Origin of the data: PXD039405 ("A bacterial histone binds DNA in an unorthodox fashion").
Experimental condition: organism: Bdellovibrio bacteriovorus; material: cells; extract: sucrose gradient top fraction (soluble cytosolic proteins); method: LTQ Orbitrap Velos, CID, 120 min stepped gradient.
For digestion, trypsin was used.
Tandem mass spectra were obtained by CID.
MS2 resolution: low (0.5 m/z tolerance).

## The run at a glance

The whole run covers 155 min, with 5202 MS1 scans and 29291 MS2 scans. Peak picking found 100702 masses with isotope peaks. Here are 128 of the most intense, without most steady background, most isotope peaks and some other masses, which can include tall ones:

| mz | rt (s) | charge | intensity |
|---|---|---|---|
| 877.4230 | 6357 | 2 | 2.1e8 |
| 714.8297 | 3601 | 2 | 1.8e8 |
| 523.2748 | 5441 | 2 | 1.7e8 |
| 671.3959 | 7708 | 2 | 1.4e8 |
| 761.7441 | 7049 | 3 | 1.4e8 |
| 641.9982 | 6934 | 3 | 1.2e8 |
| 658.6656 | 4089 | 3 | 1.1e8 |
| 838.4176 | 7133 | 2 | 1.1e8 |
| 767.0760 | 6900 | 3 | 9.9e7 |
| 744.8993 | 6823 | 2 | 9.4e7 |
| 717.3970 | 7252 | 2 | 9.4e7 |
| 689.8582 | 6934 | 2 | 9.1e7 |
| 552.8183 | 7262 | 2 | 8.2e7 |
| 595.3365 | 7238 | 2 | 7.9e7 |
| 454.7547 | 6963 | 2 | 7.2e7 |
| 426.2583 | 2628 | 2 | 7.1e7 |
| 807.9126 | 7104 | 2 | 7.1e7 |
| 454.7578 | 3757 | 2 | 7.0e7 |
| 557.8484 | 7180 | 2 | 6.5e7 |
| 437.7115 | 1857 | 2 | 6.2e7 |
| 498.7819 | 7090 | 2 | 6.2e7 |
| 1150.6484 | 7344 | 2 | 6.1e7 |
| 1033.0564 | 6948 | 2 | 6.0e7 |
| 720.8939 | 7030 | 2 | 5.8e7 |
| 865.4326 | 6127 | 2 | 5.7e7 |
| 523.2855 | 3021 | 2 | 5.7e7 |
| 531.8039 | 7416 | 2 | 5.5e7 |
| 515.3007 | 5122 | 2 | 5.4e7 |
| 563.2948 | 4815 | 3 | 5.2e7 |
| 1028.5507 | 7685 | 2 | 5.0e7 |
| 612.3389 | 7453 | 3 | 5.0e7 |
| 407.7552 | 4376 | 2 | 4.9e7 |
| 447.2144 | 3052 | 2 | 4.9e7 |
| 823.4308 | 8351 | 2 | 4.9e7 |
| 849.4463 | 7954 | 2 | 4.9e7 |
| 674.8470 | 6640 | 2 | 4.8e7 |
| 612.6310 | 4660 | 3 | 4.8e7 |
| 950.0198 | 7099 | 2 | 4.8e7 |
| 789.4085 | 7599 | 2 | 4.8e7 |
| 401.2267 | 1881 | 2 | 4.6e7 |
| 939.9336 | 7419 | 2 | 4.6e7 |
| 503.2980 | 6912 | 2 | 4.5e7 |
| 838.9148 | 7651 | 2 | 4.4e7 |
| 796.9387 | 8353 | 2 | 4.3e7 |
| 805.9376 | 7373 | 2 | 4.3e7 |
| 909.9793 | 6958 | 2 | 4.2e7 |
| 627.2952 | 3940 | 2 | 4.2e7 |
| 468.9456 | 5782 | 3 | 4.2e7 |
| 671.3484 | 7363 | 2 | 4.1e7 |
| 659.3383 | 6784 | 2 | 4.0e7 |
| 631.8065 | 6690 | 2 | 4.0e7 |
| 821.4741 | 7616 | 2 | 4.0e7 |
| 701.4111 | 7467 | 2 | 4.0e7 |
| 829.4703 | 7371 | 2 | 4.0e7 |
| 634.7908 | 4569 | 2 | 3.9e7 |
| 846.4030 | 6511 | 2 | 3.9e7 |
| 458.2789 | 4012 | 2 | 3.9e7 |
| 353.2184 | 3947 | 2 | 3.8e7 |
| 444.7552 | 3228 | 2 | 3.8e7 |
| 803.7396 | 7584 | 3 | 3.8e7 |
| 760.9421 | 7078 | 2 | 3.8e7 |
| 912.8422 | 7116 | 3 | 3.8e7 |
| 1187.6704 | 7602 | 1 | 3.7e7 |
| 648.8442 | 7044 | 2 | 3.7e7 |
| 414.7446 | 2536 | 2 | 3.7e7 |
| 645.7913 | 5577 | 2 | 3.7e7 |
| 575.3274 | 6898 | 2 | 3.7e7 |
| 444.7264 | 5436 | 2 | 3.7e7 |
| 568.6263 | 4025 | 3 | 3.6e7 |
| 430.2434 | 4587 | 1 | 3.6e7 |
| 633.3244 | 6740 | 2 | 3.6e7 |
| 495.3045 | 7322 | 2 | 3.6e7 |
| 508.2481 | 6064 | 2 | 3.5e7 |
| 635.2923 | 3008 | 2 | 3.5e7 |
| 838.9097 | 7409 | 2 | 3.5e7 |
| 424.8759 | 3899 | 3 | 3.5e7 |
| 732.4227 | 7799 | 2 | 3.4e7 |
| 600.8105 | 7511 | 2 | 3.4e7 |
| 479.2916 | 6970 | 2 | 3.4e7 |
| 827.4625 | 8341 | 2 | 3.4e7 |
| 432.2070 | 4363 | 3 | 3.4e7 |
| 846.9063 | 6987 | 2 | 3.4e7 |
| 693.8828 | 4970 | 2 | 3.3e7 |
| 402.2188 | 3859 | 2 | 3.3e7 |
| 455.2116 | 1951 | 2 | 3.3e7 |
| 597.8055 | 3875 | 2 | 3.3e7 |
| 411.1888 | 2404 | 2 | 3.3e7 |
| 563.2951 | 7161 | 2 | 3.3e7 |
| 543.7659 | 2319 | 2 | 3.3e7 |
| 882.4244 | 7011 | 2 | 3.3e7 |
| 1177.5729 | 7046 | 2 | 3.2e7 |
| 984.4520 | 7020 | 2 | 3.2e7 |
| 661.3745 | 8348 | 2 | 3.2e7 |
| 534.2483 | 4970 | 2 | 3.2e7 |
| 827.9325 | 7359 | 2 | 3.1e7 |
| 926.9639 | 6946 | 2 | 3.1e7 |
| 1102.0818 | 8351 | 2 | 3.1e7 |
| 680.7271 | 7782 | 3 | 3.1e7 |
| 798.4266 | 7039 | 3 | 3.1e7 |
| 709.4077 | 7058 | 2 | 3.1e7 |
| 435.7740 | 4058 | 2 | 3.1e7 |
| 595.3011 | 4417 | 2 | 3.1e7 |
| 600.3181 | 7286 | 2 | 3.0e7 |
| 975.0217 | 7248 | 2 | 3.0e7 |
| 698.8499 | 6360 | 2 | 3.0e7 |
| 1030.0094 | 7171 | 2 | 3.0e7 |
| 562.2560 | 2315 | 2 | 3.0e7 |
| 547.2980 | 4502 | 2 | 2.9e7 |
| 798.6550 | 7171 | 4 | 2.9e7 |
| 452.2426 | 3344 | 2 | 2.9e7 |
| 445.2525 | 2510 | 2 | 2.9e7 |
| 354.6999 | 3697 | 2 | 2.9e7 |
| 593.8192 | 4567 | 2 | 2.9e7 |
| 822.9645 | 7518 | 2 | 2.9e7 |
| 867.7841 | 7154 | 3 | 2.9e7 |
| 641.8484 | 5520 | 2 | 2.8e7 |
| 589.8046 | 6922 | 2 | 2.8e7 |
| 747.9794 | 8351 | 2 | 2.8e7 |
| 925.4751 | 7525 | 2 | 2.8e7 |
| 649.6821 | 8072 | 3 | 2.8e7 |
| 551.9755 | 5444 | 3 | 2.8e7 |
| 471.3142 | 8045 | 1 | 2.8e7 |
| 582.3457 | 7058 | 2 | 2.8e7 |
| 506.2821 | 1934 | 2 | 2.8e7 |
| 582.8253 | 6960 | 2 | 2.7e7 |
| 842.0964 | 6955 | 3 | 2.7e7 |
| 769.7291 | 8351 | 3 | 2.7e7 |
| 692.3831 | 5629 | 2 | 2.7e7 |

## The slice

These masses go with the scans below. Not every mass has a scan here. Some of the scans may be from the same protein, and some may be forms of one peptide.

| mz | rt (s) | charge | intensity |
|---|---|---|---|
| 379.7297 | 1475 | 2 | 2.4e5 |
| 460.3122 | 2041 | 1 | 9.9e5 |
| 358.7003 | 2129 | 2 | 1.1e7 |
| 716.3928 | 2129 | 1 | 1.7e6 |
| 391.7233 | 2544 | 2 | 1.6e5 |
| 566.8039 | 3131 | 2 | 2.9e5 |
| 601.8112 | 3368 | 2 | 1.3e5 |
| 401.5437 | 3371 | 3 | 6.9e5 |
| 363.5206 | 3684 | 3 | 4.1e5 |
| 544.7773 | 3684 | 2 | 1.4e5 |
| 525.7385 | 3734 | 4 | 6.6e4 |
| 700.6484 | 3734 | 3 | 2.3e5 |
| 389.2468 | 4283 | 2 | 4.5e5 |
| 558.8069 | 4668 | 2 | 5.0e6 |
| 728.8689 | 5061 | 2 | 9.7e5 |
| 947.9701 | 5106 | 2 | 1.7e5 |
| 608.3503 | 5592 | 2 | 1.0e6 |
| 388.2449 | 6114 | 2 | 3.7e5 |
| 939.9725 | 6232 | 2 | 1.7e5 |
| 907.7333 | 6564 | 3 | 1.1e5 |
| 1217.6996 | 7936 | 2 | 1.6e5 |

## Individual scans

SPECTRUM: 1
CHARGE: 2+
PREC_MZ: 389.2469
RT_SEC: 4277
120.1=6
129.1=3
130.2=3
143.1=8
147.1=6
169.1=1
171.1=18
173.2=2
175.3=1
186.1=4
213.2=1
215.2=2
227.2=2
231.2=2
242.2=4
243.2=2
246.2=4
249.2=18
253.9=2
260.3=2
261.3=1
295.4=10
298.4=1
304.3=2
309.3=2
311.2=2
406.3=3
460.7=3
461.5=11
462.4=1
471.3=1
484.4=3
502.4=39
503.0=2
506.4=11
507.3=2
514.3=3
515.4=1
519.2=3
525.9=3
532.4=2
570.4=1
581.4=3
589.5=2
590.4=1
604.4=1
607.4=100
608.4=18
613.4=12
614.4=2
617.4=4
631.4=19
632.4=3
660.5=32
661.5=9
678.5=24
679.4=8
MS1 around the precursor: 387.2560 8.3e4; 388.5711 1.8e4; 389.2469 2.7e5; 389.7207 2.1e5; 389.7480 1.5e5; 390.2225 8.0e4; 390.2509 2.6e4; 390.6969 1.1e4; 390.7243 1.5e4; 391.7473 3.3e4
Peptide: VATFLVK - 0.99
From: S1/P1 Nuclease (Bd0441, Q6MQM4)
Fragment ions: 147.1 [y1], 246.2 [y2], 506.4 [y4], 253.9 [y4 2+], 607.4 [y5], 304.3 [y5 2+], 678.5 [y6], 171.1 [b2], 532.4 [b5], 631.4 [b6], 129.1 [y1-H2O], 130.2 [y1-NH3], 295.4 [y5-H2O 2+], 660.5 [y6-H2O], 514.3 [b5-H2O], 613.4 [b6-H2O], 143.1 [a2], 120.1 [F immonium], 507.3 [y4 M+1], 608.4 [y5 M+1], 614.4 [b6-H2O M+1], 632.4 [b6 M+1], 679.4 [y6 M+1]

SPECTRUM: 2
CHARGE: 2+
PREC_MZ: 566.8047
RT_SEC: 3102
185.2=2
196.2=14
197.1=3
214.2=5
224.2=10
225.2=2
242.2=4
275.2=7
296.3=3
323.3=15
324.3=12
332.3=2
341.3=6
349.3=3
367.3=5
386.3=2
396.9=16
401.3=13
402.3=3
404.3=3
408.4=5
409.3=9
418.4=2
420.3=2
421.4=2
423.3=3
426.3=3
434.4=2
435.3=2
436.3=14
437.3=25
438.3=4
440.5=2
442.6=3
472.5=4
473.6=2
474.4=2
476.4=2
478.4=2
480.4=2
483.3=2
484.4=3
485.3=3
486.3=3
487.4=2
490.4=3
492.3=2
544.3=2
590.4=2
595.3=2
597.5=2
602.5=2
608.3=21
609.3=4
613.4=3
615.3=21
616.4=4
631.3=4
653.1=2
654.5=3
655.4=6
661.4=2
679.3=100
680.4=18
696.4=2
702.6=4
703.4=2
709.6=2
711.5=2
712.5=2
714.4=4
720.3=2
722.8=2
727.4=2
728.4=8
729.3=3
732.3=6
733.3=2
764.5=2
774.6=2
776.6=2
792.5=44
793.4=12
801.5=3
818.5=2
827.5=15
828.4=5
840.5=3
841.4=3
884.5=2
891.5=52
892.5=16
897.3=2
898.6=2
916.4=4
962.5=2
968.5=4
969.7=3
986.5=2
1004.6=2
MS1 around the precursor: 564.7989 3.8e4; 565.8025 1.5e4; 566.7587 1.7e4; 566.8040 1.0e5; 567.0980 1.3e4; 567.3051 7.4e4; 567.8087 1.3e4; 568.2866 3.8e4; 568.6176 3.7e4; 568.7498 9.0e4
Peptide: QIVIAM[+15.9949]GEGAK - 0.99
From: Alkyl hydroperoxide reductase, subunit F (ahpF, Q6MK91)
Fragment ions: 275.2 [y3], 404.3 [y4], 608.3 [y6], 679.3 [y7], 792.5 [y8], 396.9 [y8 2+], 891.5 [y9], 1004.6 [y10], 242.2 [b2], 341.3 [b3], 986.5 [b10], 590.4 [y6-H2O], 661.4 [y7-H2O], 224.2 [b2-H2O], 323.3 [b3-H2O], 436.3 [b4-H2O], 437.3 [b4-NH3], 654.5 [b6-H2O], 655.4 [b6-NH3], 711.5 [b7-H2O], 840.5 [b8-H2O], 968.5 [b10-H2O], 214.2 [a2], 426.3 [a4], 438.3 [b4-NH3 M+1], 609.3 [y6 M+1], 680.4 [y7 M+1], 793.4 [y8 M+1], 892.5 [y9 M+1], 969.7 [b10-H2O M+1]

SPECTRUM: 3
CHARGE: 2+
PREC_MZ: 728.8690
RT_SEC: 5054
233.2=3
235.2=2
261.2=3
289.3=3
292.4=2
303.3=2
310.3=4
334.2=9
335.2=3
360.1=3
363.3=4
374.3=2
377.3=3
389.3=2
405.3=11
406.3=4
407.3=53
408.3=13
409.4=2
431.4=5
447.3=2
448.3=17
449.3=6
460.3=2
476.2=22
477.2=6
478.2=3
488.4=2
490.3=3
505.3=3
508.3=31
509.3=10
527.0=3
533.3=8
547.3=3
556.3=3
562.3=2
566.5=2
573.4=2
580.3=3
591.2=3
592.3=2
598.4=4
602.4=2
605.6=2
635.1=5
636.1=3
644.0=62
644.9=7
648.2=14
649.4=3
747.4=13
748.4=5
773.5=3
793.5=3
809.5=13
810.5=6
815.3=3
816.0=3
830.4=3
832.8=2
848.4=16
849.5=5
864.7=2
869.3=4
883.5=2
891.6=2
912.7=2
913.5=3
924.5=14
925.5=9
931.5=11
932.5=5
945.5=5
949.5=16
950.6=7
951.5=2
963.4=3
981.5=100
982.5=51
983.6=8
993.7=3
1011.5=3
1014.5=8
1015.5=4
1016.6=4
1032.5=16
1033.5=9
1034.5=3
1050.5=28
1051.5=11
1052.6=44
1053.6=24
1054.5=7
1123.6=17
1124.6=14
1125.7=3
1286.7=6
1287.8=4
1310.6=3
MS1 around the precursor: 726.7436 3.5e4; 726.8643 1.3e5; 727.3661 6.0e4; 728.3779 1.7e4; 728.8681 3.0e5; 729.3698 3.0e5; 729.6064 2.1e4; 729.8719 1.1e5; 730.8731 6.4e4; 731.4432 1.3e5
Peptide: GIYAAGDVTTTPYK - 0.99
From: Alkyl hydroperoxide reductase, subunit F (ahpF, Q6MK91)
Fragment ions: 310.3 [y2], 407.3 [y3], 508.3 [y4], 809.5 [y7], 924.5 [y8], 981.5 [y9], 1052.6 [y10], 1123.6 [y11], 562.3 [y11 2+], 1286.7 [y12], 644.0 [y12 2+], 334.2 [b3], 405.3 [b4], 476.2 [b5], 533.3 [b6], 648.2 [b7], 747.4 [b8], 848.4 [b9], 949.5 [b10], 1050.5 [b11], 1310.6 [b13], 389.3 [y3-H2O], 490.3 [y4-H2O], 830.4 [b9-H2O], 931.5 [b10-H2O], 1032.5 [b11-H2O], 377.3 [a4], 448.3 [a5], 505.3 [a6], 406.3 [b4 M+1], 408.3 [y3 M+1], 477.2 [b5 M+1], 509.3 [y4 M+1], 649.4 [b7 M+1], 748.4 [b8 M+1], 810.5 [y7 M+1], 849.5 [b9 M+1], 925.5 [y8 M+1], 932.5 [b10-H2O M+1], 950.6 [b10 M+1], 982.5 [y9 M+1], 1033.5 [b11-H2O M+1], 1051.5 [b11 M+1], 1053.6 [y10 M+1], 1124.6 [y11 M+1], 1287.8 [y12 M+1]

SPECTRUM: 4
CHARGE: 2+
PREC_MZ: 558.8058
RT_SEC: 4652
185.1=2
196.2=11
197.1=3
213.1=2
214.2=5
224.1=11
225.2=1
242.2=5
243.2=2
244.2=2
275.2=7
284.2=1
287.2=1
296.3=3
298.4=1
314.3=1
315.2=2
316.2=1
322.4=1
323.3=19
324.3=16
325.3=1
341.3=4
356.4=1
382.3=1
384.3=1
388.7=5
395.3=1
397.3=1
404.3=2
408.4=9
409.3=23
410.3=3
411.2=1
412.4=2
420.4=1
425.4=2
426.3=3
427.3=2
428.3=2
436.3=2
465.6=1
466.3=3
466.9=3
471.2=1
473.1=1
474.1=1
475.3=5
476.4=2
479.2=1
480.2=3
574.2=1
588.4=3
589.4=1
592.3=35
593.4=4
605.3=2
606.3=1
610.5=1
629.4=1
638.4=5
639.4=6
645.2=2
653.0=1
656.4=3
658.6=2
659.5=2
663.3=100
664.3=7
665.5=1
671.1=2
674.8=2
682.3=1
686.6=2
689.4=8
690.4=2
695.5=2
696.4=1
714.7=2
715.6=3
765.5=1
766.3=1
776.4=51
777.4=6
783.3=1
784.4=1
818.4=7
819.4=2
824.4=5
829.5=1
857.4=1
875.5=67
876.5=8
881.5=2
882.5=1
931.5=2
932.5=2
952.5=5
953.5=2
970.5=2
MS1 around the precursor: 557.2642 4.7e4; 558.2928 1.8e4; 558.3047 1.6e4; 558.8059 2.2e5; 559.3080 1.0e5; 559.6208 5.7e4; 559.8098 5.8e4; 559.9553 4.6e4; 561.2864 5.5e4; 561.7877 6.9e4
Compared with scan 2, the neutral mass is about 16.00 Da lighter. Shared peaks include that scan's b2, b3, y3 and y4. Moved by the same mass, divided by the ion's charge: that scan's y6 to 592.3, y7 to 663.3, y8 to 776.4, y8 2+ to 388.7, y9 to 875.5.
Peptide: QIVIAMGEGAK - 0.99
From: Alkyl hydroperoxide reductase, subunit F (ahpF, Q6MK91)
Fragment ions: 275.2 [y3], 404.3 [y4], 592.3 [y6], 663.3 [y7], 776.4 [y8], 388.7 [y8 2+], 875.5 [y9], 242.2 [b2], 341.3 [b3], 656.4 [b6], 224.1 [b2-H2O], 638.4 [b6-H2O], 639.4 [b6-NH3], 824.4 [b8-H2O], 881.5 [b9-H2O], 952.5 [b10-H2O], 214.2 [a2], 426.3 [a4], 323.3 [b3-H2O or y7-H2O 2+], 593.4 [y6 M+1], 664.3 [y7 M+1], 777.4 [y8 M+1], 876.5 [y9 M+1]

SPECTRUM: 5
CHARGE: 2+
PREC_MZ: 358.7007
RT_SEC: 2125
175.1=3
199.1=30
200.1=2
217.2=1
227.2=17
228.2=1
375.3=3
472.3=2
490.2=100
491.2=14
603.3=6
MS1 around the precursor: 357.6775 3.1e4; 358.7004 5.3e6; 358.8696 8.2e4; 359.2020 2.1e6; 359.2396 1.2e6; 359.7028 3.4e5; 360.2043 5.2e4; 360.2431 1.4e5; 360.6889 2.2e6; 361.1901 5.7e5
Peptide: IIGDGNK - 0.99
From: a variant or close relative of Alkyl hydroperoxide reductase, subunit F (ahpF, Q6MK91)
Fragment ions: 490.2 [y5], 603.3 [y6], 227.2 [b2], 472.3 [y5-H2O], 199.1 [a2], 491.2 [y5 M+1]

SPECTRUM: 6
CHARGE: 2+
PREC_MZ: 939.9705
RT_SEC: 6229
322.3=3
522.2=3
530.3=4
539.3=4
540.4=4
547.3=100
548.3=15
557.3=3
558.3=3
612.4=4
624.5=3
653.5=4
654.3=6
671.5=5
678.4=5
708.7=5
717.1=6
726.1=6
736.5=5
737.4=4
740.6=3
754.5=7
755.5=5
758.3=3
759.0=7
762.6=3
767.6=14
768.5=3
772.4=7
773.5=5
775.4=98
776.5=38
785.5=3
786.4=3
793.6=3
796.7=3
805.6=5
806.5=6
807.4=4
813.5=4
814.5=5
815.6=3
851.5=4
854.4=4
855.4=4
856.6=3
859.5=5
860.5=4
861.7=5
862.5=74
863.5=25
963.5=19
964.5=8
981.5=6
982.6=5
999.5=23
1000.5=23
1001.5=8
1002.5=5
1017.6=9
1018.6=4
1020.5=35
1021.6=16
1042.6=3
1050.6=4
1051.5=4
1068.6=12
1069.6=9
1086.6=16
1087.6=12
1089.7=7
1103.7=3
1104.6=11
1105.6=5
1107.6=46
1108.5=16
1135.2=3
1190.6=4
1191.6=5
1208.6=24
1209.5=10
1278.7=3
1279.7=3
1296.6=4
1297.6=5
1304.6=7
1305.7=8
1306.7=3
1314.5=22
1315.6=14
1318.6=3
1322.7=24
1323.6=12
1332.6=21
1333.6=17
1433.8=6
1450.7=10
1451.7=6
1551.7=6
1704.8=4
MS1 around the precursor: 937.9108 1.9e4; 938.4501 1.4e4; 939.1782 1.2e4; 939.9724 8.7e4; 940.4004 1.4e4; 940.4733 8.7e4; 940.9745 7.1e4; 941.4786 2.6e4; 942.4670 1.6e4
Peptide: ITLTQNTSGTSPMPQFR - 0.99
From: Alkyl hydroperoxide reductase, subunit F (ahpF, Q6MK91)
Fragment ions: 322.3 [y2], 547.3 [y4], 678.4 [y5], 775.4 [y6], 862.5 [y7], 963.5 [y8], 1020.5 [y9], 1107.6 [y10], 1208.6 [y11], 1322.7 [y12], 1450.7 [y13], 1551.7 [y14], 557.3 [b5], 671.5 [b6], 772.4 [b7], 859.5 [b8], 1017.6 [b10], 1104.6 [b11], 1332.6 [b13], 1704.8 [b16], 530.3 [y4-NH3], 1190.6 [y11-H2O], 1191.6 [y11-NH3], 1305.7 [y12-NH3], 1433.8 [y13-NH3], 767.6 [y14-H2O 2+], 539.3 [b5-H2O], 653.5 [b6-H2O], 654.3 [b6-NH3], 754.5 [b7-H2O], 999.5 [b10-H2O], 1000.5 [b10-NH3], 1086.6 [b11-H2O], 1314.5 [b13-H2O], 548.3 [y4 M+1], 776.5 [y6 M+1], 863.5 [y7 M+1], 964.5 [y8 M+1], 1001.5 [b10-NH3 M+1], 1018.6 [b10 M+1], 1021.6 [y9 M+1], 1087.6 [b11-H2O M+1], 1105.6 [b11 M+1], 1108.5 [y10 M+1], 1209.5 [y11 M+1], 1306.7 [y12-NH3 M+1], 1323.6 [y12 M+1], 1333.6 [b13 M+1], 1451.7 [y13 M+1]

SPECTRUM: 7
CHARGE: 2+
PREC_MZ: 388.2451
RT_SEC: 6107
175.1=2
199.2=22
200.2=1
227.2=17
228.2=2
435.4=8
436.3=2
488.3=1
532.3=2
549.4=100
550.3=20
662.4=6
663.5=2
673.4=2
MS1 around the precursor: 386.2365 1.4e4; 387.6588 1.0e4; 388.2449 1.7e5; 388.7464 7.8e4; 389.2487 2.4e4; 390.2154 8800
Peptide: IILGFGR - 0.99
From: ABC transporter ATP-binding protein (sunT, Q8F5R7, Leptospira interrogans)
Fragment ions: 175.1 [y1], 549.4 [y5], 662.4 [y6], 227.2 [b2], 532.3 [y5-NH3], 199.2 [a2], 550.3 [y5 M+1], 663.5 [y6 M+1]

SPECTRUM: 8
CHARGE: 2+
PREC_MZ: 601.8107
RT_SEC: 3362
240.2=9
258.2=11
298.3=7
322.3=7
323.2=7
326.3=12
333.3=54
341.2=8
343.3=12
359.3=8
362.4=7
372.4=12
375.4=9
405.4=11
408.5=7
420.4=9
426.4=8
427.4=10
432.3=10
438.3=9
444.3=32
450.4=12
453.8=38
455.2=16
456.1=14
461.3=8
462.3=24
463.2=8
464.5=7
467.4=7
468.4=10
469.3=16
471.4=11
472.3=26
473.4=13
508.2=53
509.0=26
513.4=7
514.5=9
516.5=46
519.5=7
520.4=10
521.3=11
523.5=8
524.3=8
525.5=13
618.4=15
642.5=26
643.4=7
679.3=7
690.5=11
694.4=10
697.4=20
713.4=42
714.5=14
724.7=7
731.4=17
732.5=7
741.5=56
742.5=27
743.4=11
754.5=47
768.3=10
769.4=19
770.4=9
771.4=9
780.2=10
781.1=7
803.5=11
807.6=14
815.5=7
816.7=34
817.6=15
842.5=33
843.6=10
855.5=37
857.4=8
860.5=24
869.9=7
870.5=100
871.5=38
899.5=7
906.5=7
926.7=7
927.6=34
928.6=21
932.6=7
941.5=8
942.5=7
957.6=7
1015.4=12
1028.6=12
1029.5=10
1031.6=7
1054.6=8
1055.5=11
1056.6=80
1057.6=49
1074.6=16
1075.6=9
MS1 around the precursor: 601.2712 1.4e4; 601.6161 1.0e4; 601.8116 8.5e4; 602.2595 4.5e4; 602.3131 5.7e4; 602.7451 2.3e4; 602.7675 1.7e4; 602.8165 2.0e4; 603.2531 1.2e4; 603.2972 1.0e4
Peptide: WRELGVEGEK - 0.99
From: Alkyl hydroperoxide reductase, subunit F (ahpF, Q6MK91)
Fragment ions: 333.3 [y3], 462.3 [y4], 618.4 [y6], 731.4 [y7], 860.5 [y8], 343.3 [b2], 472.3 [b3], 642.5 [b5], 741.5 [b6], 870.5 [b7], 927.6 [b8], 1056.6 [b9], 258.2 [y2-H2O], 326.3 [b2-NH3], 444.3 [a3], 899.5 [a8], 463.2 [y4 M+1], 643.4 [b5 M+1], 732.5 [y7 M+1], 742.5 [b6 M+1], 871.5 [b7 M+1], 928.6 [b8 M+1], 1057.6 [b9 M+1]

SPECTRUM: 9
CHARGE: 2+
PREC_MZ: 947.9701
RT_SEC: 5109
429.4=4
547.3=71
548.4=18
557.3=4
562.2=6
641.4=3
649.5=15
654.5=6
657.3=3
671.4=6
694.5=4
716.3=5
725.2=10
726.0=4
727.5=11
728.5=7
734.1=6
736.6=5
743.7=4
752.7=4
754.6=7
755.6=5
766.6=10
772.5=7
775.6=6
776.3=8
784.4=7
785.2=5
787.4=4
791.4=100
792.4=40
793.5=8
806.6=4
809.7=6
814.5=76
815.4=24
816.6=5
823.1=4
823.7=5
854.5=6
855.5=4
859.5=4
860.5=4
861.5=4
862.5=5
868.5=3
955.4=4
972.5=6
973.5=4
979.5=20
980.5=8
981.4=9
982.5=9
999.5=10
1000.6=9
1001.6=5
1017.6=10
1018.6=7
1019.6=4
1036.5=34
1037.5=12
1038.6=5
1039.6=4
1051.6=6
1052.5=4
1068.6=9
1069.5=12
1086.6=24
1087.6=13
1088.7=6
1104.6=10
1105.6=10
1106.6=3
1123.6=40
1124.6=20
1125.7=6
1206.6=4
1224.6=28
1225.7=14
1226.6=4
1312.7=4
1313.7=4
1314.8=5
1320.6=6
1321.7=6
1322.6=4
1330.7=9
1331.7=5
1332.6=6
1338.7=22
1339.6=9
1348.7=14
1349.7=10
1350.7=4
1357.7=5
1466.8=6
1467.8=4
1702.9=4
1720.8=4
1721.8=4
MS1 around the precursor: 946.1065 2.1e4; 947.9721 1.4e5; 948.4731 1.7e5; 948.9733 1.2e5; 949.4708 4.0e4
Compared with scan 6, the neutral mass is about 16.00 Da heavier. The peaks in common include scan 6's b5, b6, b7, b8, b10, b11 and y4. Shifted by that mass: that scan's b13 to 1348.7, b16 to 1720.8, y5 to 694.5, y6 to 791.4, y8 to 979.5.
Peptide: ITLTQNTSGTSPM[+15.9949]PQFR - 0.99
From: Alkyl hydroperoxide reductase, subunit F (ahpF, Q6MK91)
Fragment ions: 547.3 [y4], 694.5 [y5], 791.4 [y6], 979.5 [y8], 1036.5 [y9], 1123.6 [y10], 1224.6 [y11], 1338.7 [y12], 1466.8 [y13], 784.4 [y14 2+], 429.4 [b4], 557.3 [b5], 671.4 [b6], 772.5 [b7], 859.5 [b8], 1017.6 [b10], 1104.6 [b11], 1348.7 [b13], 1720.8 [b16], 860.5 [y7-H2O], 1206.6 [y11-H2O], 654.5 [b6-NH3], 999.5 [b10-H2O], 1086.6 [b11-H2O], 1330.7 [b13-H2O], 1702.9 [b16-H2O], 548.4 [y4 M+1], 792.4 [y6 M+1], 980.5 [y8 M+1], 1037.5 [y9 M+1], 1124.6 [y10 M+1], 1225.7 [y11 M+1], 1339.6 [y12 M+1], 1349.7 [b13 M+1], 1467.8 [y13 M+1], 1721.8 [b16 M+1]

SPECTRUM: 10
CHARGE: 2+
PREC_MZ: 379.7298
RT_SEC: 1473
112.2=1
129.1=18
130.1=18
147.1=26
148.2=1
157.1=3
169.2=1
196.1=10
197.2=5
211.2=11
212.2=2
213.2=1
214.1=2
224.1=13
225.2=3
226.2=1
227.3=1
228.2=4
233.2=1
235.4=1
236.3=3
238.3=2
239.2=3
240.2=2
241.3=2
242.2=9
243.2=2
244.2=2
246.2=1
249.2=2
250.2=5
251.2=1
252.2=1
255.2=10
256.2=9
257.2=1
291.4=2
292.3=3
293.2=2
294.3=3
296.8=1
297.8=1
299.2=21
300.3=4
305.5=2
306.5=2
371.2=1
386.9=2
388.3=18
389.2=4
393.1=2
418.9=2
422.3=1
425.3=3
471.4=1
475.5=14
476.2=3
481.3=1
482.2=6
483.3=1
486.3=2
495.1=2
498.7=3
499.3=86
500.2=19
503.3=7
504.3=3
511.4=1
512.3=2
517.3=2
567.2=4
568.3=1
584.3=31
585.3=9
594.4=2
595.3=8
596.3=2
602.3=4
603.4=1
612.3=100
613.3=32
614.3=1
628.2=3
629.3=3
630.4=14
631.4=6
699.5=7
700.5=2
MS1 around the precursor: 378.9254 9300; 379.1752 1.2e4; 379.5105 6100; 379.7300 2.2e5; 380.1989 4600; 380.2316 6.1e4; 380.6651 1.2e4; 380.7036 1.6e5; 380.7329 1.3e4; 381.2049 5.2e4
Peptide: RAAAEIK - 0.75
From: Co-chaperone DjlA N-terminal domain-containing protein (Z2379, Q8X8T2, Escherichia coli), if the peptide is right
Fragment ions: 147.1 [y1], 602.3 [y6], 228.2 [b2], 299.2 [b3], 499.3 [b5], 612.3 [b6], 242.2 [y2-H2O], 211.2 [b2-NH3], 482.2 [b5-NH3], 595.3 [b6-NH3], 129.1 [a1 or y1-H2O], 483.3 [b5-NH3 M+1], 500.2 [b5 M+1], 596.3 [b6-NH3 M+1], 603.4 [y6 M+1], 613.3 [b6 M+1]

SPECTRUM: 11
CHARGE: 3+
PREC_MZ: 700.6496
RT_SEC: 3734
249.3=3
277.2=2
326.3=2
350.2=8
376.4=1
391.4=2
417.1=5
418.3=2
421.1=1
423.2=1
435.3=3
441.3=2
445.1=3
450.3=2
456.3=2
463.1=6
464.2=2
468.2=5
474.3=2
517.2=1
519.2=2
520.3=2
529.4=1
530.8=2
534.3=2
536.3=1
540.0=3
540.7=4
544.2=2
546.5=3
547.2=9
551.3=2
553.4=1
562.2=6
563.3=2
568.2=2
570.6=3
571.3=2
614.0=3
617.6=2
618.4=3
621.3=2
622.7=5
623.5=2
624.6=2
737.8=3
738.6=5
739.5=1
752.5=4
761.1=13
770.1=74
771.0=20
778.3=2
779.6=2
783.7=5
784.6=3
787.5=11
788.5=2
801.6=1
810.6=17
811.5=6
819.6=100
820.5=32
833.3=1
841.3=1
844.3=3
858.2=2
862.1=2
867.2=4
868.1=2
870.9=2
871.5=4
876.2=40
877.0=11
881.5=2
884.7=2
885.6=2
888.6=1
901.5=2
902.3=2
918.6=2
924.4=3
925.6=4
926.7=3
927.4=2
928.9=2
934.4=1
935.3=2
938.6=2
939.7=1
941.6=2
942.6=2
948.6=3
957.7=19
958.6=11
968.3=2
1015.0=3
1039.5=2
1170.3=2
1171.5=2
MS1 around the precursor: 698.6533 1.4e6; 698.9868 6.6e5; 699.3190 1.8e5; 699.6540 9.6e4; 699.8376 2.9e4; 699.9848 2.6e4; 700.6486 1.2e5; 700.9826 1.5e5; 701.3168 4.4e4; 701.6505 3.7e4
Peptide: ADYLVM[+15.9949]ESTYGDRDHSPK - 0.99
From: Predicted exonuclease of the beta-lactamase family (Bd2036, Q6MLH4)
Fragment ions: 468.2 [y4], 770.1 [y13 2+], 819.6 [y14 2+], 876.2 [y15 2+], 957.7 [y16 2+], 1015.0 [y17 2+], 350.2 [b3], 463.1 [b4], 562.2 [b5], 761.1 [y13-H2O 2+], 810.6 [y14-H2O 2+], 445.1 [b4-H2O], 464.2 [b4 M+1], 563.3 [b5 M+1]

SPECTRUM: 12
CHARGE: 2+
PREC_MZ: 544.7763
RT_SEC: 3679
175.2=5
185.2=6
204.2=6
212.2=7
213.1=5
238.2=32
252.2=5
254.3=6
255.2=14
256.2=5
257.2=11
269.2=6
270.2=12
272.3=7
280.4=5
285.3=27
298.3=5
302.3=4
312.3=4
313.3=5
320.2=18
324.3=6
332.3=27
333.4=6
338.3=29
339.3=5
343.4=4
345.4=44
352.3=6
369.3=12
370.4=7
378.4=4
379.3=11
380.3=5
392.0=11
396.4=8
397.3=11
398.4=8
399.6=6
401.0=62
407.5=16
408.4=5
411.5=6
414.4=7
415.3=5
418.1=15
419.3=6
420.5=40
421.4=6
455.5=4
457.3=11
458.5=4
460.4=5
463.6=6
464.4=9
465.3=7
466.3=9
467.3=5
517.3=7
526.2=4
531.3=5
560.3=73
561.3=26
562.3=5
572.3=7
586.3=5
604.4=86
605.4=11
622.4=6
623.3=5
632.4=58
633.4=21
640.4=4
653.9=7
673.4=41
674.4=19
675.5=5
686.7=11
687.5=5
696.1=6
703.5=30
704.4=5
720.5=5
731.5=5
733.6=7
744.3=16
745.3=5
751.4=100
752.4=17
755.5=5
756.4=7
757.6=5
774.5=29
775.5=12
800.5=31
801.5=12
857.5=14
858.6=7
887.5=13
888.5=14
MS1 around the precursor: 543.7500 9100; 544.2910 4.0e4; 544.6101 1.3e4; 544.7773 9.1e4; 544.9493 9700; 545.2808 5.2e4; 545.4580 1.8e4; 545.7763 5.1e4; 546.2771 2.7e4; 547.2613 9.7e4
Peptide: SIHFSGDLGR - 0.99
From: Predicted exonuclease of the beta-lactamase family (Bd2036, Q6MLH4)
Fragment ions: 175.2 [y1], 345.4 [y3], 460.4 [y4], 517.3 [y5], 604.4 [y6], 751.4 [y7], 888.5 [y8], 338.3 [b3], 572.3 [b5], 744.3 [b7], 857.5 [b8], 586.3 [y6-H2O], 320.2 [b3-H2O], 457.3 [a4], 605.4 [y6 M+1], 745.3 [b7 M+1], 752.4 [y7 M+1], 858.6 [b8 M+1]

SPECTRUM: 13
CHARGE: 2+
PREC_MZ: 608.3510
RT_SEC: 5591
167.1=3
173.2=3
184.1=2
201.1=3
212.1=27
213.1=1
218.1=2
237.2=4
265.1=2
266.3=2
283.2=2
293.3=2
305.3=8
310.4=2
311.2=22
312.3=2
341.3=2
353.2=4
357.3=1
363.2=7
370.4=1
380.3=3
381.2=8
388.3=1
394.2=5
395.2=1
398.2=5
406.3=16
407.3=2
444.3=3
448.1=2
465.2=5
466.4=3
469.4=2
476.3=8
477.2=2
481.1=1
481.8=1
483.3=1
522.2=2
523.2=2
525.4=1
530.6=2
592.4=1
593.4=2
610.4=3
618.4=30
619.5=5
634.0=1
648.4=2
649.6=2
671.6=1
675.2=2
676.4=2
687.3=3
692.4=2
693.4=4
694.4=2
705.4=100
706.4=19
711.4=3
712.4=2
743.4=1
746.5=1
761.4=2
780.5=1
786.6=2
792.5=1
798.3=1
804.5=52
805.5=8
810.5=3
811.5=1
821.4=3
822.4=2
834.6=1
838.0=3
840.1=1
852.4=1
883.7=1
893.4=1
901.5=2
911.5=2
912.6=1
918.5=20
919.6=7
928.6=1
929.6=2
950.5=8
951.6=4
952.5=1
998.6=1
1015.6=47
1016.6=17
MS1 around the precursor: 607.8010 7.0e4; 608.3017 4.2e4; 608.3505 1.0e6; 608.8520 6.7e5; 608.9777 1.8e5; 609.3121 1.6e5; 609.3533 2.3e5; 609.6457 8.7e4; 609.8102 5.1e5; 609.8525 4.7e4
Peptide: SLPNVSIVTSAK - 0.99
From: Alkyl hydroperoxide reductase, subunit F (ahpF, Q6MK91)
Fragment ions: 305.3 [y3], 406.3 [y4], 618.4 [y6], 705.4 [y7], 353.2 [y7 2+], 804.5 [y8], 918.5 [y9], 1015.6 [y10], 711.4 [b7], 810.5 [b8], 911.5 [b9], 687.3 [y7-H2O], 394.2 [b4-H2O], 693.4 [b7-H2O], 173.2 [a2], 407.3 [y4 M+1], 619.5 [y6 M+1], 706.4 [y7 M+1], 712.4 [b7 M+1], 805.5 [y8 M+1], 811.5 [b8 M+1], 912.6 [b9 M+1], 919.6 [y9 M+1], 1016.6 [y10 M+1]

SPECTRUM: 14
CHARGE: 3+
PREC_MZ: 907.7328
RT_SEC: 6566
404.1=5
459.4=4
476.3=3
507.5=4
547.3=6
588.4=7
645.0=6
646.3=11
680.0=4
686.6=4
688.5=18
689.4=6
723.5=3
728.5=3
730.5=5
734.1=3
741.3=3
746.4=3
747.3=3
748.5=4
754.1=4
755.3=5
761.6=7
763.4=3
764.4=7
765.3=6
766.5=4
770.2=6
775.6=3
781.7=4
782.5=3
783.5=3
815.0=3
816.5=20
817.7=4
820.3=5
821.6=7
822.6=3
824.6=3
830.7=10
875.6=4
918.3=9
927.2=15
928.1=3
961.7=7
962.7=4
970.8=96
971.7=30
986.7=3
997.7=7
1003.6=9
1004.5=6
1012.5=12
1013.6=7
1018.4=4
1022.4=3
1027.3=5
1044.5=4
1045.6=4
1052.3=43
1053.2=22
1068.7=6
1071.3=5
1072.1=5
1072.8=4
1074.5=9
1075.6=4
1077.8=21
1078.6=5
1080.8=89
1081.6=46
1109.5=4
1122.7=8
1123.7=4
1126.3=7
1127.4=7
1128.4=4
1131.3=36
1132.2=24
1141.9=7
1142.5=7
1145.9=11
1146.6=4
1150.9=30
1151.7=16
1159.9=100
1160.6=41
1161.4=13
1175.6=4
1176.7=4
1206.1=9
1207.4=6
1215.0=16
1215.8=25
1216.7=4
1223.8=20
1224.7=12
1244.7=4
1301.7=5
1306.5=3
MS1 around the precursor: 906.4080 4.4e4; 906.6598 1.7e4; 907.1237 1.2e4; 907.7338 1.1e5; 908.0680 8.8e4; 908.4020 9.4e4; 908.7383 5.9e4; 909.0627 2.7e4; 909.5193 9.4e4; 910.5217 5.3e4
Peptide: DC[+57.0215]QGTGYSEQGYSLYHNDVASLTR - 0.99
From: Aerobactin siderophore biosynthesis protein iucA (iucA, Q6MMQ0)
Fragment ions: 476.3 [y4], 547.3 [y5], 646.3 [y6], 875.6 [y8], 1012.5 [y9], 1175.6 [y10], 688.5 [y12 2+], 927.2 [y16 2+], 970.8 [y17 2+], 1052.3 [y18 2+], 1080.8 [y19 2+], 1131.3 [y20 2+], 1159.9 [y21 2+], 404.1 [b3], 1126.3 [b10], 1223.8 [y22 2+ or b22 2+], 1013.6 [y9 M+1], 1176.7 [y10 M+1]

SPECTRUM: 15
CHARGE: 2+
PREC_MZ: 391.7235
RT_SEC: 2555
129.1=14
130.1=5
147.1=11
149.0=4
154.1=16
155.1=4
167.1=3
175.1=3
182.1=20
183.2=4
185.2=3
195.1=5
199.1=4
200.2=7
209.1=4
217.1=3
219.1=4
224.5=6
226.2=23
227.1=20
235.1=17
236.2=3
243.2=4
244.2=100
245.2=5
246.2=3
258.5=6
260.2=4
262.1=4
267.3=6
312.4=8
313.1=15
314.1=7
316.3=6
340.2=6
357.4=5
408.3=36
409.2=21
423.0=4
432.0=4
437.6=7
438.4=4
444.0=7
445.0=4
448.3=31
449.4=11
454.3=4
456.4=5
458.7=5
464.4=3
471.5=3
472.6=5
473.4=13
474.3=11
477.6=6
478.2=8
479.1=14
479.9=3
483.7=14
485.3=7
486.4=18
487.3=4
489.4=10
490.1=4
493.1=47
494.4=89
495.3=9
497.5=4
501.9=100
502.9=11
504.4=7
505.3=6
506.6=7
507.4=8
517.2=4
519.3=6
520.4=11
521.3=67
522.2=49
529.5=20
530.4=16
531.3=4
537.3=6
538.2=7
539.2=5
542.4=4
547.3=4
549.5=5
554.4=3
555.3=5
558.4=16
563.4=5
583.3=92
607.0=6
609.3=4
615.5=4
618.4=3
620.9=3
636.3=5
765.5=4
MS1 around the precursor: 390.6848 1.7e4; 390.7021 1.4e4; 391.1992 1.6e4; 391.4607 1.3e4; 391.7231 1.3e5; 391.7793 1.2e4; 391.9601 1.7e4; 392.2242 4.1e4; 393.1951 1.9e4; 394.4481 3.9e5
Peptide: QAPEIPK - 0.95
From: Predicted exonuclease of the beta-lactamase family (Bd2036, Q6MLH4)
Fragment ions: 147.1 [y1], 244.2 [y2], 357.4 [y3], 486.4 [y4], 583.3 [y5], 200.2 [b2], 129.1 [y1-H2O], 226.2 [y2-H2O], 182.1 [b2-H2O], 408.3 [b4-H2O], 521.3 [b5-H2O], 618.4 [b6-H2O], 487.3 [y4 M+1]

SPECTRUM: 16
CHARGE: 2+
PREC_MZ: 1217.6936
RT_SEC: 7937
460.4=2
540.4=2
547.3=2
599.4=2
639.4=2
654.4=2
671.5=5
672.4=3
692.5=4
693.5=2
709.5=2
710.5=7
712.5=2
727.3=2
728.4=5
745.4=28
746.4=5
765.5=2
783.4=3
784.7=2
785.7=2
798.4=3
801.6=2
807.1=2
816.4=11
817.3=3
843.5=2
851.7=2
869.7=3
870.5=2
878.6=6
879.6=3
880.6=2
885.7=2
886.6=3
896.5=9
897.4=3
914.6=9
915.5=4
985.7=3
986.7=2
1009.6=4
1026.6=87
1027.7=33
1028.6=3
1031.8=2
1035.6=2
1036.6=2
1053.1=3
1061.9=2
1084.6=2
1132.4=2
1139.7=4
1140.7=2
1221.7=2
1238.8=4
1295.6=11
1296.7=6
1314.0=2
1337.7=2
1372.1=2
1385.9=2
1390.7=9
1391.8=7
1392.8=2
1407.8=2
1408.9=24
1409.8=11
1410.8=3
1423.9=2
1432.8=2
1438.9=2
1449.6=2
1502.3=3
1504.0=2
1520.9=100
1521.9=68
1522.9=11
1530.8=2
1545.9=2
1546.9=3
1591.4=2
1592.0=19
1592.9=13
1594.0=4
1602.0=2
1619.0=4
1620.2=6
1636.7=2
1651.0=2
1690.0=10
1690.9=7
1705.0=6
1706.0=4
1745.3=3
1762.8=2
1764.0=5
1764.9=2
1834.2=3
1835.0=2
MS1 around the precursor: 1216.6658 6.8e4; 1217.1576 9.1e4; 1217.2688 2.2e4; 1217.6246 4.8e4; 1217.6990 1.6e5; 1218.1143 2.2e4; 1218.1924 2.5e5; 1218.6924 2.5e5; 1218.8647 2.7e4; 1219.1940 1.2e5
Peptide: no peptide assigned

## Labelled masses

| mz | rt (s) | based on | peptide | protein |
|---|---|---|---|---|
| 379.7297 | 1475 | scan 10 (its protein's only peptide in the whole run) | RAAAEIK (uncertain) | Co-chaperone DjlA N-terminal domain-containing protein (Q8X8T2), if the peptide is right (rests on one peptide) |
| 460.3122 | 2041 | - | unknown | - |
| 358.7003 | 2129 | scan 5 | IIGDGNK | a variant or close relative of ahpF |
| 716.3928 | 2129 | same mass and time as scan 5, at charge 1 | IIGDGNK | a variant or close relative of ahpF |
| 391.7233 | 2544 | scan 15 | QAPEIPK | Predicted exonuclease of the beta-lactamase family (Q6MLH4) |
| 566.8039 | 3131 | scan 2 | QIVIAM[+15.9949]GEGAK | ahpF |
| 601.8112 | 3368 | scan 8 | WRELGVEGEK | ahpF |
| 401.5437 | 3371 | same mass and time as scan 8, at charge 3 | WRELGVEGEK | ahpF |
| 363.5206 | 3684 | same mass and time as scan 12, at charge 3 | SIHFSGDLGR | Predicted exonuclease of the beta-lactamase family (Q6MLH4) |
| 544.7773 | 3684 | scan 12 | SIHFSGDLGR | Predicted exonuclease of the beta-lactamase family (Q6MLH4) |
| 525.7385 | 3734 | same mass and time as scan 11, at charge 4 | ADYLVM[+15.9949]ESTYGDRDHSPK | Predicted exonuclease of the beta-lactamase family (Q6MLH4) |
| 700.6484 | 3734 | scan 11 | ADYLVM[+15.9949]ESTYGDRDHSPK | Predicted exonuclease of the beta-lactamase family (Q6MLH4) |
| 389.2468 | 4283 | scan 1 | VATFLVK | S1/P1 Nuclease (Q6MQM4) |
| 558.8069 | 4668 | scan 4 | QIVIAMGEGAK | ahpF |
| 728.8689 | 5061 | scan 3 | GIYAAGDVTTTPYK | ahpF |
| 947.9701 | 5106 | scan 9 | ITLTQNTSGTSPM[+15.9949]PQFR | ahpF |
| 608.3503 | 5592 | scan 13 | SLPNVSIVTSAK | ahpF |
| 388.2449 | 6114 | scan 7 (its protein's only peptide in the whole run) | IILGFGR | sunT (rests on one peptide) |
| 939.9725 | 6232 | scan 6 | ITLTQNTSGTSPMPQFR | ahpF |
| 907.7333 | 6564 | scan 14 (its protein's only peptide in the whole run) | DC[+57.0215]QGTGYSEQGYSLYHNDVASLTR | iucA (rests on one peptide) |
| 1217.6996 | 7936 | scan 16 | unknown | - |

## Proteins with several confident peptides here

- Scans 2, 3, 4, 5, 6, 8, 9 and 13: 6 peptides of Alkyl hydroperoxide reductase, subunit F (ahpF, Q6MK91) or of its close relatives.
- Scans 11, 12 and 15: 3 peptides of Predicted exonuclease of the beta-lactamase family (Bd2036, Q6MLH4). These scans cover residues 175-184, 199-216 and 408-414 of its 452 residues.